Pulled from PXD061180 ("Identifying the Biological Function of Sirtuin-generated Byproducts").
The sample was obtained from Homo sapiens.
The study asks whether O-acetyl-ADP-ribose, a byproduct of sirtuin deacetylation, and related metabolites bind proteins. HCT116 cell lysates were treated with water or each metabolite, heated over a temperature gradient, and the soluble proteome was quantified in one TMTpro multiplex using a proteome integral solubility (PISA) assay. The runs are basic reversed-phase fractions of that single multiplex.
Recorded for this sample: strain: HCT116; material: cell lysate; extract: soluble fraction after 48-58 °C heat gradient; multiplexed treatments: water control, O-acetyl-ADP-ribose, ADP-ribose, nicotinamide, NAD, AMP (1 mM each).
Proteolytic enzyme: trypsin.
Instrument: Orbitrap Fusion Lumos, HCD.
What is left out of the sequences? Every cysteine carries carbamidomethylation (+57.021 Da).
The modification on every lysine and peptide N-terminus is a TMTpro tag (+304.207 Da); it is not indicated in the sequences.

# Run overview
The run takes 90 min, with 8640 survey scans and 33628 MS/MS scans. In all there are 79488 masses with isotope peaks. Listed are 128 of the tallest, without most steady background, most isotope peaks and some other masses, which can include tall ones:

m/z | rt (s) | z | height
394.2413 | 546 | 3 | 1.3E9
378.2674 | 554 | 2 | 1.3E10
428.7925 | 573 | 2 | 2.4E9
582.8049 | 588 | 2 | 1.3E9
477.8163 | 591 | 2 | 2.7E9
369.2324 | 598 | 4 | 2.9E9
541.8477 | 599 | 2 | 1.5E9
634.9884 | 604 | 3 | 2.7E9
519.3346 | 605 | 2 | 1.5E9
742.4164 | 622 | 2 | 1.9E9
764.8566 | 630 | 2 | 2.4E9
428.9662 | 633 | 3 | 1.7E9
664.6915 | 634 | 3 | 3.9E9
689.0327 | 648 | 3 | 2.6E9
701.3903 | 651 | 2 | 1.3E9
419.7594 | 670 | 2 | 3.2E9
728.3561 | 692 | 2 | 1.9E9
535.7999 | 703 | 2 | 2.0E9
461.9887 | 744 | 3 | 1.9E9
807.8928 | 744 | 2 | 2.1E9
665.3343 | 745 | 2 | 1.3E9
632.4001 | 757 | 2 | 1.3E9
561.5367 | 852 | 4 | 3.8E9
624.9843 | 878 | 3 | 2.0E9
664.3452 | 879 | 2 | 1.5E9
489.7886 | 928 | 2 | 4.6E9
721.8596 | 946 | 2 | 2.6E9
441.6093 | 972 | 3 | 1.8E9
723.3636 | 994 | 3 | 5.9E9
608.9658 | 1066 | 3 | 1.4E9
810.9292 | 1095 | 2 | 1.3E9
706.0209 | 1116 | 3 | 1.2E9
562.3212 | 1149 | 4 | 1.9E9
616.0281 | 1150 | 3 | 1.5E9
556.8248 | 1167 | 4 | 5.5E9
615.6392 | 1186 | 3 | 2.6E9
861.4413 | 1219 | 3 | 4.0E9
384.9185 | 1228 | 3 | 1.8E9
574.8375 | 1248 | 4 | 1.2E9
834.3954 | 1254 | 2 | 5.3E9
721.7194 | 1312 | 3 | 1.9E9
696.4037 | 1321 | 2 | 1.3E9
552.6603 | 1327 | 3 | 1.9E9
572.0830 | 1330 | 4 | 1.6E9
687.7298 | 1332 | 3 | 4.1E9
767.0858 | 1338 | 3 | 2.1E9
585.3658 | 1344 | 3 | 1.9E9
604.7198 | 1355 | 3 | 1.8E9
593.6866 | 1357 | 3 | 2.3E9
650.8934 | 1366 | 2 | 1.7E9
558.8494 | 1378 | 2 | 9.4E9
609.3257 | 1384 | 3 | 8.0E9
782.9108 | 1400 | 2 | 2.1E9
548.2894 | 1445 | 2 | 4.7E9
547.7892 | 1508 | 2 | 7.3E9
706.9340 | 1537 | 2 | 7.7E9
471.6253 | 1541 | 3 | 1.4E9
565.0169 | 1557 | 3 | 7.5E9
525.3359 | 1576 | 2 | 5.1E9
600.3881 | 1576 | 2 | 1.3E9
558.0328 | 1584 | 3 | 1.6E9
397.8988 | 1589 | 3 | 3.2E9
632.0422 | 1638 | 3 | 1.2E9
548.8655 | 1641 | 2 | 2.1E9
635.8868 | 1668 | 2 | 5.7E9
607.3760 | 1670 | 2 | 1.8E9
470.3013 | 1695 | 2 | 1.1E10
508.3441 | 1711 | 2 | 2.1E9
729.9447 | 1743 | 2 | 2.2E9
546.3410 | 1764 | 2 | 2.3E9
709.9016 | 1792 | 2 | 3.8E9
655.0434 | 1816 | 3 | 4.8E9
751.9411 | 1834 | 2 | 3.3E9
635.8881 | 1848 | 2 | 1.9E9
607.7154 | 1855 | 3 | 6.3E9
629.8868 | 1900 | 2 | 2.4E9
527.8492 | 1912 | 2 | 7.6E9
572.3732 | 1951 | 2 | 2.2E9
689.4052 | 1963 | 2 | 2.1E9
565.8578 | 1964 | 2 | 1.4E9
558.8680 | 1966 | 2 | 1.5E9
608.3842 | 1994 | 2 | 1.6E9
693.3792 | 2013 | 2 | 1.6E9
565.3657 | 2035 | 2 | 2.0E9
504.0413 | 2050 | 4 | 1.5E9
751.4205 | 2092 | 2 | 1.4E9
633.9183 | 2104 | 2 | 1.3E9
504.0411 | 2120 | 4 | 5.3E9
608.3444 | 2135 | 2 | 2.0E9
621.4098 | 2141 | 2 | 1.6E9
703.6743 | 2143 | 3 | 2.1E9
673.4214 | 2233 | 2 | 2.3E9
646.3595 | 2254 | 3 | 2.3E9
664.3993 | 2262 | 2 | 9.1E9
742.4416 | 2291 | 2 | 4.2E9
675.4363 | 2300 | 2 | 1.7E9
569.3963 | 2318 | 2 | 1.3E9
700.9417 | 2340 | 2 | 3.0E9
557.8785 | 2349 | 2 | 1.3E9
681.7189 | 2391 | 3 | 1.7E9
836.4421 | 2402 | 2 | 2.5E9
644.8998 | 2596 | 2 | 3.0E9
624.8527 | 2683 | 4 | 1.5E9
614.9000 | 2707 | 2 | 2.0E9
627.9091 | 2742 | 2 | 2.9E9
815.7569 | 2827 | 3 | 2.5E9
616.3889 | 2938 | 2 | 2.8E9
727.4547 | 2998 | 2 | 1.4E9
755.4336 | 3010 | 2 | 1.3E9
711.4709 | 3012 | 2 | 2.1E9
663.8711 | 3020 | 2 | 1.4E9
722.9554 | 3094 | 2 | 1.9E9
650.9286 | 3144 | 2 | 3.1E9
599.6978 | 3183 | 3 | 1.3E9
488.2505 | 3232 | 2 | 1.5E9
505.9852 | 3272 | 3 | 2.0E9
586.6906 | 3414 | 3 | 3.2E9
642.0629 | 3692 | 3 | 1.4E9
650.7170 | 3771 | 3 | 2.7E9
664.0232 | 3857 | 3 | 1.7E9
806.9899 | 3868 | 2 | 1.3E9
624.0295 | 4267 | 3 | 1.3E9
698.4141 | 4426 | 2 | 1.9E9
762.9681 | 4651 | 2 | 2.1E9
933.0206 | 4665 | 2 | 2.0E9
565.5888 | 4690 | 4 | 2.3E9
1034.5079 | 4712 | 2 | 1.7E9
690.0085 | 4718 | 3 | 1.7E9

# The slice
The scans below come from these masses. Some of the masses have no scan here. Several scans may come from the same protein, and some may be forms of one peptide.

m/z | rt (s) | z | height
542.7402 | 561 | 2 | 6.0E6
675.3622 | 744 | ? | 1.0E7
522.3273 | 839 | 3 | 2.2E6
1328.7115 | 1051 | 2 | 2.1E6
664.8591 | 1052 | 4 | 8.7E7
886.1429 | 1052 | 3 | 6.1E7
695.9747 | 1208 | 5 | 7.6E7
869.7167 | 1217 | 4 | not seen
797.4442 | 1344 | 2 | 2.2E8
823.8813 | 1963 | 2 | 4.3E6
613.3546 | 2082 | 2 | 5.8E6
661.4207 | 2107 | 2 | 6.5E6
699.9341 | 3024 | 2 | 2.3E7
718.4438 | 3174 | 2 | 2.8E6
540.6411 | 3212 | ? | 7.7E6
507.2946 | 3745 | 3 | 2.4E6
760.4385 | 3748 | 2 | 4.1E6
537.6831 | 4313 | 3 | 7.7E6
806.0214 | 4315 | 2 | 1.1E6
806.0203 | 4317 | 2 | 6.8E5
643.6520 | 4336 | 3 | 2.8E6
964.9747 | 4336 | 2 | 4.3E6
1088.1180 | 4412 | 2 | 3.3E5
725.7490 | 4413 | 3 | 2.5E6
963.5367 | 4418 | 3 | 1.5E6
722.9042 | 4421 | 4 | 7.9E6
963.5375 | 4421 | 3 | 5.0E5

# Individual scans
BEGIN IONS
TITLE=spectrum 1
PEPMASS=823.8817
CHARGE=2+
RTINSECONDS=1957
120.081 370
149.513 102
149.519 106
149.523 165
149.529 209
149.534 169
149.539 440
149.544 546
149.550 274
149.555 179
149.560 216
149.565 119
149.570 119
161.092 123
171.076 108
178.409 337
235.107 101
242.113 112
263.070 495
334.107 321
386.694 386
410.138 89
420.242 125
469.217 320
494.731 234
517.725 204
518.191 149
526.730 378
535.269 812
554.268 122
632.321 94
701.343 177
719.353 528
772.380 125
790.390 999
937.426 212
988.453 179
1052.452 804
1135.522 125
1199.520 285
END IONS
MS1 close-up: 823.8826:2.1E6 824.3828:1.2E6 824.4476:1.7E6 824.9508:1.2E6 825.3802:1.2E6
Candidates, best first:
1. DDPSAM[Oxidation]DFVTSAA, probability 0.99
From: SUMO-activating enzyme subunit 2 (UBA2, Q9UBT2)
What each peak is:
mz,ion
120.081,F immonium
161.092,y2
263.070,int(M[Oxidation]D)
334.107,int(AM[Oxidation]D)
410.138,int(M[Oxidation]DF)
420.242,b1
518.191,int(PSAM[Oxidation]D)
535.269,b2
632.321,b3
701.343,b4-18
719.353,b4
772.380,b5-18
790.390,b5
937.426,b6
988.453,b7-64
1052.452,b7
1135.522,b8-64
1199.520,b8

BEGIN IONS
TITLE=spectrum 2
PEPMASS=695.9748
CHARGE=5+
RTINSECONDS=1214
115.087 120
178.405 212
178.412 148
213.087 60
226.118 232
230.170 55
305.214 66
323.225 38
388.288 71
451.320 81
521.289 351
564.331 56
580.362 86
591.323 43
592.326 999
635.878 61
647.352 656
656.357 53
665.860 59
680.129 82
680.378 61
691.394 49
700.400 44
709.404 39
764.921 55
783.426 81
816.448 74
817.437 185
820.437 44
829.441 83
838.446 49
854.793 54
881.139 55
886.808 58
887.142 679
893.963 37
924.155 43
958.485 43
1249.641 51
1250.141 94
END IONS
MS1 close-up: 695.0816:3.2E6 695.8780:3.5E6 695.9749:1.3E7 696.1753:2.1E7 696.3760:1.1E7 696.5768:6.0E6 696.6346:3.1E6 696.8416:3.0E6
Candidates, best first:
1. TDAPQPDVKEEEEEKEEEK, probability 0.99
From: Calnexin (CANX, P27824)
What each peak is:
mz,ion
213.087,int(PD)
226.118,int(PQ)
305.214,tag ion
451.320,y1
521.289,b2
564.331,a3
580.362,y2
592.326,b3
635.878,y5^2
691.394,y3-18
700.400,y6^2
709.404,y3
764.921,y7^2
783.426,y11^3
816.448,y12^3
817.437,b5
820.437,y4-18
829.441,y8^2
838.446,y4
854.793,y13^3
887.142,y14^3
893.963,y9^2
958.485,y10^2

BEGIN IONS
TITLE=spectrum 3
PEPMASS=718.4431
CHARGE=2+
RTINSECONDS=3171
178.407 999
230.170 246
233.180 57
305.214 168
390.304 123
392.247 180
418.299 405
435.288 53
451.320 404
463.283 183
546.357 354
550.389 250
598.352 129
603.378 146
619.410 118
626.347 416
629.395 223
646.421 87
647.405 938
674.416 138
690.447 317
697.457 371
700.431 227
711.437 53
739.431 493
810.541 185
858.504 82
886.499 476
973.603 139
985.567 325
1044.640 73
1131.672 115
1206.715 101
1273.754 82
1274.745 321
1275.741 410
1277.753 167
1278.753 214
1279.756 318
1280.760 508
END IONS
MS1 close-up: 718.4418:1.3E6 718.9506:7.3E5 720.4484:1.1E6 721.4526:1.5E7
Candidates, best first:
1. SAYLFVK, probability 0.99
From: PDZ domain-containing protein 8 (PDZD8, Q8NEN9)
What each peak is:
mz,ion
305.214,tag ion
392.247,b1
435.288,a2
451.320,y1
463.283,b2
550.389,y2
598.352,a3
626.347,b3
697.457,y3
711.437,a4
739.431,b4
810.541,y4
858.504,a5
886.499,b5
973.603,y5
985.567,b6
1044.640,y6

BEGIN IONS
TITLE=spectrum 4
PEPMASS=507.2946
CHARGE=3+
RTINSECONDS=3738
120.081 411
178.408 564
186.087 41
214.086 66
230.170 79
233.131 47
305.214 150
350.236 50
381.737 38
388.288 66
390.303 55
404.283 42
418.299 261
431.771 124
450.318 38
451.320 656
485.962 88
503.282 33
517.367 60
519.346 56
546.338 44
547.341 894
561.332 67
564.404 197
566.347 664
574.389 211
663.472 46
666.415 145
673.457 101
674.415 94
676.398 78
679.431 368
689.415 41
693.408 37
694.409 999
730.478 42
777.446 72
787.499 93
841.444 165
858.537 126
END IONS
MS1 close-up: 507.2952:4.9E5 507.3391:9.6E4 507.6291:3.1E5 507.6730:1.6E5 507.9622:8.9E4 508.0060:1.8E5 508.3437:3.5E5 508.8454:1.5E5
Candidates, best first:
1. LEFM[Oxidation]LDK, probability 0.99
From: PDZ domain-containing protein 8 (PDZD8, Q8NEN9)
What each peak is:
mz,ion
120.081,F immonium
305.214,tag ion
390.303,a1
418.299,b1
451.320,y1
485.962,p-64^3
519.346,a2
547.341,b2
566.347,y2
666.415,a3
676.398,b3-18
679.431,y3
694.409,b3
777.446,b4-64
841.444,b4

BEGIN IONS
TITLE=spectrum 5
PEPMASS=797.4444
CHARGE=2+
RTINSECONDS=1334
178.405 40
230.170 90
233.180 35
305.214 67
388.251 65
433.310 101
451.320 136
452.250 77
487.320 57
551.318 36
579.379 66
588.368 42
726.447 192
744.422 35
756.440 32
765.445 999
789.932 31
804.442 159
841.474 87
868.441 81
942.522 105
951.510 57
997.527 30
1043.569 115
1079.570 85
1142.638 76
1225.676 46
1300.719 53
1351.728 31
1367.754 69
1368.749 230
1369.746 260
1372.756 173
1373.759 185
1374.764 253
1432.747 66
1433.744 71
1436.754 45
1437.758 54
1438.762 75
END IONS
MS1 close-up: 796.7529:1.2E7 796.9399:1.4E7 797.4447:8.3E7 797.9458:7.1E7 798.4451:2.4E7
Candidates, best first:
1. M[Oxidation]VTTDFQK, probability 0.99
From: Proteasome subunit beta type-3 (PSMB3, P49720)
What each peak is:
mz,ion
305.214,tag ion
433.310,y1-18
451.320,y1
452.250,b1
487.320,b2-64
551.318,b2
579.379,y2
588.368,b3-64
726.447,y3
765.445,p-64^2
804.442,b5-64
841.474,y4
868.441,b5
942.522,y5
951.510,b6-64
1043.569,y6
1079.570,b7-64
1142.638,y7

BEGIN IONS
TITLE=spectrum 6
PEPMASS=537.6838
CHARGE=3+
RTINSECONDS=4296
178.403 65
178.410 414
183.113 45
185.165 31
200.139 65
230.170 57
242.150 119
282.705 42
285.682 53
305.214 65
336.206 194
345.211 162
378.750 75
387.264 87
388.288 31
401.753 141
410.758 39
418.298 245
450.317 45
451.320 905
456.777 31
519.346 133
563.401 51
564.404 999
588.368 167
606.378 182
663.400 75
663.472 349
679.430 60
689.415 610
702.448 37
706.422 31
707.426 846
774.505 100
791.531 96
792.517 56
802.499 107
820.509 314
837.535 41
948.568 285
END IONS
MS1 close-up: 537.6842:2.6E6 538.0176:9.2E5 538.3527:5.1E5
Candidates, best first:
1. ITSTLQVLK, probability 0.99
From: PDZ domain-containing protein 8 (PDZD8, Q8NEN9)
What each peak is:
mz,ion
242.150,int(LQ)
282.705,y2^2
305.214,tag ion
418.298,b1
451.320,y1
519.346,b2
564.404,y2
588.368,b3-18
606.378,b3
663.472,y3
679.430,a4
689.415,b4-18
707.426,b4
774.505,y4-17
791.531,y4
792.517,a5
802.499,b5-18
820.509,b5
948.568,b6

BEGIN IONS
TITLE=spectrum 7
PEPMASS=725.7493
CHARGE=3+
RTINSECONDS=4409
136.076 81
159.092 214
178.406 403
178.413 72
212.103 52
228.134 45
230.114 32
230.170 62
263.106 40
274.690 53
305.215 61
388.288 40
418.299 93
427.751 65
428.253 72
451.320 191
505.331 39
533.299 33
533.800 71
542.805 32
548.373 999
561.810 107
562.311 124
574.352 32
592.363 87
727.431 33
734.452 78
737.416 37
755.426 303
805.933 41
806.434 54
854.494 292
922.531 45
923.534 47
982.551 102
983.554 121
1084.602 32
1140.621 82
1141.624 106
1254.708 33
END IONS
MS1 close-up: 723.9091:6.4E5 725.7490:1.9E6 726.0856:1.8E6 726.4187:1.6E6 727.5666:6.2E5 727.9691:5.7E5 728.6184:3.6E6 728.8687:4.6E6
Candidates, best first:
1. ISSYVQTGISTWPK, probability 0.99
From: Tudor and KH domain-containing protein (TDRKH, Q9Y2W6)
What each peak is:
mz,ion
136.076,Y immonium
159.092,W immonium
212.103,int(QT-18)
228.134,int(VQ)
230.114,int(QT)
274.690,y2^2
305.215,tag ion
418.299,b1
451.320,y1
505.331,b2
548.373,y2
574.352,b3-18
592.363,b3
727.431,a4
734.452,y3
737.416,b4-18
755.426,b4
854.494,b5
922.531,y5
923.534,y5 13C
982.551,b6
983.554,b6 13C
1140.621,b8
1141.624,b8 13C

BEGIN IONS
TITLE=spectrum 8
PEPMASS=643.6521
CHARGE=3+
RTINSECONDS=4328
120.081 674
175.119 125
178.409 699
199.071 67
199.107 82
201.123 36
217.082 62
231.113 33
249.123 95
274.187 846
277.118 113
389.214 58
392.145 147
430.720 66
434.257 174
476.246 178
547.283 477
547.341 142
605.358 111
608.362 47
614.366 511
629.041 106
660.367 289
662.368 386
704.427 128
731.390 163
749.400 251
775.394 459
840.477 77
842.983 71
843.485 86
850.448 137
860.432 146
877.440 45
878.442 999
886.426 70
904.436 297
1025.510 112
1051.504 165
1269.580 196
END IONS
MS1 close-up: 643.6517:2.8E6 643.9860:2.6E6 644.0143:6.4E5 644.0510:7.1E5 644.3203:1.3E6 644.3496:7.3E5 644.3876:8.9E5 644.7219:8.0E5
Candidates, best first:
1. ELDSEFEDLASDVR, probability 0.99
From: PDZ domain-containing protein 8 (PDZD8, Q8NEN9)
What each peak is:
mz,ion
120.081,F immonium
175.119,y1
199.071,int(SE-18)
217.082,int(SE)
249.123,int(EF-28)
274.187,y2
277.118,int(EF)
389.214,y3
392.145,int(FED)
434.257,b1
476.246,y4
547.283,y5
547.341,b2
660.367,y6
662.368,b3
731.390,b4-18
749.400,b4
775.394,y7
850.448,a5
860.432,b5-18
878.442,b5
886.426,y8-18
904.436,y8
1025.510,b6
1051.504,y9
1269.580,b8

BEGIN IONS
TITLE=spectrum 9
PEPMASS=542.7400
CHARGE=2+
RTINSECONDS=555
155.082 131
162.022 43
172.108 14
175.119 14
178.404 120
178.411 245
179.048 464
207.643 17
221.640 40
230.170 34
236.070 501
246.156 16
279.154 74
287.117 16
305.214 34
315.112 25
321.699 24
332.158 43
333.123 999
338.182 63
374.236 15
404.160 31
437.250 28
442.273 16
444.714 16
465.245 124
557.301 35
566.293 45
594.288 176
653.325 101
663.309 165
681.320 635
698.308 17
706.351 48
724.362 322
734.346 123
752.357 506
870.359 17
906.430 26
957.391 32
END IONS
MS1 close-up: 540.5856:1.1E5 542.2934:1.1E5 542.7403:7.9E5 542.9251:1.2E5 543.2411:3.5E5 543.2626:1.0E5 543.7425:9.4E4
Candidates, best first:
1. CESAPGC, probability 0.99
From: Calnexin (CANX, P27824)
What each peak is:
mz,ion
155.082,int(PG)
179.048,y1
236.070,y2
305.214,tag ion
315.112,y3-18
333.123,y3
404.160,y4
437.250,a1
465.245,b1
566.293,a2
594.288,b2
653.325,a3
663.309,b3-18
681.320,b3
724.362,a4
734.346,b4-18
752.357,b4
906.430,b6

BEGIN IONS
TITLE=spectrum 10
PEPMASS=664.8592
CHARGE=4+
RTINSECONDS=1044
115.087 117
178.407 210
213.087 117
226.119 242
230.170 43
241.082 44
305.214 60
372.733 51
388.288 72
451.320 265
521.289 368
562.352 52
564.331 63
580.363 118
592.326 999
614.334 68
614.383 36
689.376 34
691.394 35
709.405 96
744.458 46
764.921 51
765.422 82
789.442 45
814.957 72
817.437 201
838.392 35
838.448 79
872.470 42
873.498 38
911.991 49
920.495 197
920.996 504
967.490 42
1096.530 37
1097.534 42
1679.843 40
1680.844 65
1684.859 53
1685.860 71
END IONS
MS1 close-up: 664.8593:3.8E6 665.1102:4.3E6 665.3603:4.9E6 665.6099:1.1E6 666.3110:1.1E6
Relative to scan 2, the neutral mass is about 819.43 Da lighter. Recurring here: that scan's b2, b3, b5, y1, y2, y3 and y4.
Candidates, best first:
1. TDAPQPDVKEEEEEK, probability 0.99
From: Calnexin (CANX, P27824)
What each peak is:
mz,ion
213.087,int(PD)
226.119,int(PQ)
305.214,tag ion
451.320,y1
521.289,b2
562.352,y2-18
564.331,a3
580.363,y2
592.326,b3
689.376,b4
691.394,y3-18
709.405,y3
744.458,int(PDVK)
764.921,y7^2
765.422,y7^2 13C
789.442,a5
817.437,b5
838.448,y4
873.498,int(PDVKE)
920.495,y10^2
967.490,y5
1096.530,y6
1097.534,y6 13C

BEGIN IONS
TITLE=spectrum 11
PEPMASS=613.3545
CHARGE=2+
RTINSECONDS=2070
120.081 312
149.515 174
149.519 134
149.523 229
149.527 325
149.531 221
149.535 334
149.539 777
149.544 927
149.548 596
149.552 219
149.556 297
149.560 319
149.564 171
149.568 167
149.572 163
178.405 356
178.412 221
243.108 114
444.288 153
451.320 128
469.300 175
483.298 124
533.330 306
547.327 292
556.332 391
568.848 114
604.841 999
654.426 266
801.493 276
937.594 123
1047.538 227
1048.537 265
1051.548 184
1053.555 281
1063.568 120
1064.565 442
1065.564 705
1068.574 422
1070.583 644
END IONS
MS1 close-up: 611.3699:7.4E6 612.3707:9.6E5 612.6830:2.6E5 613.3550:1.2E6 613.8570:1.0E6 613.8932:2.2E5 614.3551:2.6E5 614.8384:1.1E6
Candidates, best first: not identified

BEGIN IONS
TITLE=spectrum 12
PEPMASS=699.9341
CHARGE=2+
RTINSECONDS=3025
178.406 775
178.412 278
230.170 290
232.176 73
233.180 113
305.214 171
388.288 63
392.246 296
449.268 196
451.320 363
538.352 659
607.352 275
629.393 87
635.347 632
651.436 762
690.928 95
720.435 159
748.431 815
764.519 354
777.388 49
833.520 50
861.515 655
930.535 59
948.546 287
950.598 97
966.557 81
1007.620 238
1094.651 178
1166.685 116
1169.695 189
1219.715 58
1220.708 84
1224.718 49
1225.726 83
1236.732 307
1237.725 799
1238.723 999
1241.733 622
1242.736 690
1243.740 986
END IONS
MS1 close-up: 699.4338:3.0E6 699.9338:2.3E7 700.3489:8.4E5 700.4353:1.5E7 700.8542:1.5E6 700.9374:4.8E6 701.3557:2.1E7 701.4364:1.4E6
Candidates, best first:
1. SGWILSK, probability 0.99
From: Calnexin (CANX, P27824)
What each peak is:
mz,ion
305.214,tag ion
392.246,b1
449.268,b2
451.320,y1
538.352,y2
607.352,a3
635.347,b3
651.436,y3
690.928,p-18^2
720.435,a4
748.431,b4
764.519,y4
833.520,a5
861.515,b5
930.535,b6-18
948.546,b6
950.598,y5
1007.620,y6

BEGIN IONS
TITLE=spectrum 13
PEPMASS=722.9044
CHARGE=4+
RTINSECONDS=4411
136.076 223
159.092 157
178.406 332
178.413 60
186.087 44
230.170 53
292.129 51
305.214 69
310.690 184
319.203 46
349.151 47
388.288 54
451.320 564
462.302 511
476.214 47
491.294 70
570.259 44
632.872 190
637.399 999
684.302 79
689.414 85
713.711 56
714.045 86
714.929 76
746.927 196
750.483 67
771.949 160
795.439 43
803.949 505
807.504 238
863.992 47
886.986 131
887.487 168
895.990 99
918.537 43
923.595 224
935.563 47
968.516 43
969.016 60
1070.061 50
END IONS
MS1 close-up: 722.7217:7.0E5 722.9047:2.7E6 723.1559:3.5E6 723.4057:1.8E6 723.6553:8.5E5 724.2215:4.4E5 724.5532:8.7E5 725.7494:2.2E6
Candidates, best first:
1. WKPPM[Oxidation]IDNPSYQGIWK, probability 0.95
From: Calnexin (CANX, P27824)
What each peak is:
mz,ion
136.076,Y immonium
159.092,W immonium
186.087,int(QG)
292.129,int(YQ)
305.214,tag ion
310.690,y2-17^2
319.203,y2^2
349.151,int(YQG)
451.320,y1
462.302,b2^2
476.214,int(PSYQ)
491.294,b1
570.259,int(PPM[Oxidation]ID)
632.872,b5^2
637.399,y2
684.302,int(PPM[Oxidation]IDN)
689.414,b6^2
746.927,b7^2
750.483,y3
795.439,b8-17^2
803.949,b8^2
807.504,y4
886.986,b10-18^2
887.487,b10-18^2 13C
895.990,b10^2
918.537,y5-17
923.595,b2
935.563,y5
968.516,b11-18^2
969.016,b11-17^2
1070.061,b13^2

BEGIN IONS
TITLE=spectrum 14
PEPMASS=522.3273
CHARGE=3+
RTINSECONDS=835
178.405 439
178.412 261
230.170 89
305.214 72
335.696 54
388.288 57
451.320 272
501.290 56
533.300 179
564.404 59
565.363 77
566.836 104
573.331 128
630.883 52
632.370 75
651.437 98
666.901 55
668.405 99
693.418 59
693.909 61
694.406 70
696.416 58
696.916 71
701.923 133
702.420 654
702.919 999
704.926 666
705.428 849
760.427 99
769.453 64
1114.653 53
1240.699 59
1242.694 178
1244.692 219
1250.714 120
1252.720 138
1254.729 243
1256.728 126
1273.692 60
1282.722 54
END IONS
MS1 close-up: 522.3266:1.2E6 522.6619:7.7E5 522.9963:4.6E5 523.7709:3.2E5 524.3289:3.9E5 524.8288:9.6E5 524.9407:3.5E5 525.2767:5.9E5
Candidates, best first:
1. ERPVQSLK, probability 0.90
From: Isoform 2 of Periphilin-1 (PPHLN1, Q8NEY8-2) (or a close relative)
What each peak is:
mz,ion
305.214,tag ion
335.696,b3-17^2
451.320,y1
501.290,b6^2
564.404,y2
573.331,b2-17
651.437,y3
769.453,b4-17
1114.653,b7

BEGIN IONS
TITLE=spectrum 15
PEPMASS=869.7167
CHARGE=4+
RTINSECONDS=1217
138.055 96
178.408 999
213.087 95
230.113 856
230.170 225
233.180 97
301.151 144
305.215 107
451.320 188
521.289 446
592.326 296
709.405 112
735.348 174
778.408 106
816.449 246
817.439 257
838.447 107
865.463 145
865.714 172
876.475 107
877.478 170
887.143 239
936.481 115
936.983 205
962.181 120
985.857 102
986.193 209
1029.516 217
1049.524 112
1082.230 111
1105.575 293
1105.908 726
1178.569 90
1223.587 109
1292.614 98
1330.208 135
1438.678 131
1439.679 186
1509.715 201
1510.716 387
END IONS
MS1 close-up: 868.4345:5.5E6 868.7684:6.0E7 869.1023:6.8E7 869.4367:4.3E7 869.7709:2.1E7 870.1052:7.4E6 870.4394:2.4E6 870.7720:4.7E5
The same neutral mass as scan 2, at another charge and at about the same time. The peaks in common include scan 2's b2, b3, b5, y1, y3, y4, y12^3 and y14^3.
Candidates, best first:
1. TDAPQPDVKEEEEEKEEEK, probability 0.90
From: Calnexin (CANX, P27824)
What each peak is:
mz,ion
305.215,tag ion
451.320,y1
521.289,b2
592.326,b3
709.405,y3
816.449,y12^3
817.439,b5
838.447,y4
865.463,p-17^4
865.714,p-17^4 13C
887.143,y14^3
962.181,y16^3
985.857,y17^3
986.193,y17^3 13C
1029.516,b7
1330.208,y14^2

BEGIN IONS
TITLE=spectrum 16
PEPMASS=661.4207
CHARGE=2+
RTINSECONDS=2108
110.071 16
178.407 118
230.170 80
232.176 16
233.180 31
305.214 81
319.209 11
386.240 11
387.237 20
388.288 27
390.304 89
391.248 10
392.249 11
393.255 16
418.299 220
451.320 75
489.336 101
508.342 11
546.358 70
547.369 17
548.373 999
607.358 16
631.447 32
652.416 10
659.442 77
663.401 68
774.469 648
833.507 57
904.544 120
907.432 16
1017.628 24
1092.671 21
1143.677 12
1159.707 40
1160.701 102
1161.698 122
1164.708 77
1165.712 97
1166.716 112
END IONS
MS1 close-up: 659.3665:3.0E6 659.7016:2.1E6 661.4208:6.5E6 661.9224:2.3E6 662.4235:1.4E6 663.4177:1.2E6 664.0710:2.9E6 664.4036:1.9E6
Candidates, best first:
1. IAGLDPK, probability 0.99
From: Proteasome subunit beta type-3 (PSMB3, P49720)
What each peak is:
mz,ion
305.214,tag ion
390.304,a1
418.299,b1
451.320,y1
489.336,b2
546.358,b3
548.373,y2
631.447,a4
652.416,p-18^2
659.442,b4
663.401,y3
774.469,b5
833.507,y5
904.544,y6

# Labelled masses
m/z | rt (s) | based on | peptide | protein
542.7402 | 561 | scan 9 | CESAPGC | CANX
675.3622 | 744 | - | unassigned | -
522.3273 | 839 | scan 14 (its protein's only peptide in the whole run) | ERPVQSLK | PPHLN1 (or a close relative) (rests on one peptide)
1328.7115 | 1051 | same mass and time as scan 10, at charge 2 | TDAPQPDVKEEEEEK | CANX
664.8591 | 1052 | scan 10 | TDAPQPDVKEEEEEK | CANX
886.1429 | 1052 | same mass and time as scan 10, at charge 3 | TDAPQPDVKEEEEEK | CANX
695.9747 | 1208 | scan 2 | TDAPQPDVKEEEEEKEEEK | CANX
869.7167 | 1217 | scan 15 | TDAPQPDVKEEEEEKEEEK | CANX
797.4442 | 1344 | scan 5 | M[Oxidation]VTTDFQK | PSMB3
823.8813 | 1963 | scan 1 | DDPSAM[Oxidation]DFVTSAA | UBA2
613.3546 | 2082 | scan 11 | unassigned | -
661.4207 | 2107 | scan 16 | IAGLDPK | PSMB3
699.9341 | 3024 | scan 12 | SGWILSK | CANX
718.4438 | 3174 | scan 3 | SAYLFVK | PDZD8
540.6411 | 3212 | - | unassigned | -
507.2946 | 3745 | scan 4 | LEFM[Oxidation]LDK | PDZD8
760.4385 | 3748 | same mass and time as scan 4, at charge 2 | LEFM[Oxidation]LDK | PDZD8
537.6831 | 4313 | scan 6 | ITSTLQVLK | PDZD8
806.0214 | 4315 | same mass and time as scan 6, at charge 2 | ITSTLQVLK | PDZD8
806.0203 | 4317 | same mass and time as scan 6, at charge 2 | ITSTLQVLK | PDZD8
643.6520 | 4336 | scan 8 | ELDSEFEDLASDVR | PDZD8
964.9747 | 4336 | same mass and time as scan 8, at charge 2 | ELDSEFEDLASDVR | PDZD8
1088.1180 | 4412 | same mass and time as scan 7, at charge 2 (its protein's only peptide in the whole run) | ISSYVQTGISTWPK | TDRKH (rests on one peptide)
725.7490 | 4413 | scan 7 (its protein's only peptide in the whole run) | ISSYVQTGISTWPK | TDRKH (rests on one peptide)
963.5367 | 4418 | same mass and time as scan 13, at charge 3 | WKPPM[Oxidation]IDNPSYQGIWK | CANX
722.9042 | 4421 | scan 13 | WKPPM[Oxidation]IDNPSYQGIWK | CANX
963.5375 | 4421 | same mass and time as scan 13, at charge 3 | WKPPM[Oxidation]IDNPSYQGIWK | CANX

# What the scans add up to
- Scans 2, 9, 10, 12, 13 and 15: 5 peptides of Calnexin (CANX, P27824). These scans cover residues 81-87, 360-366, 383-398 and 517-535 of its 592 residues.
- Scans 3, 4, 6 and 8: 4 peptides of PDZ domain-containing protein 8 (PDZD8, Q8NEN9). These scans cover residues 215-221, 424-432, 493-506 and 1036-1042 of its 1154 residues.
- Scans 5 and 16: 2 peptides of Proteasome subunit beta type-3 (PSMB3, P49720). These scans cover residues 34-41 and 109-115 of its 205 residues.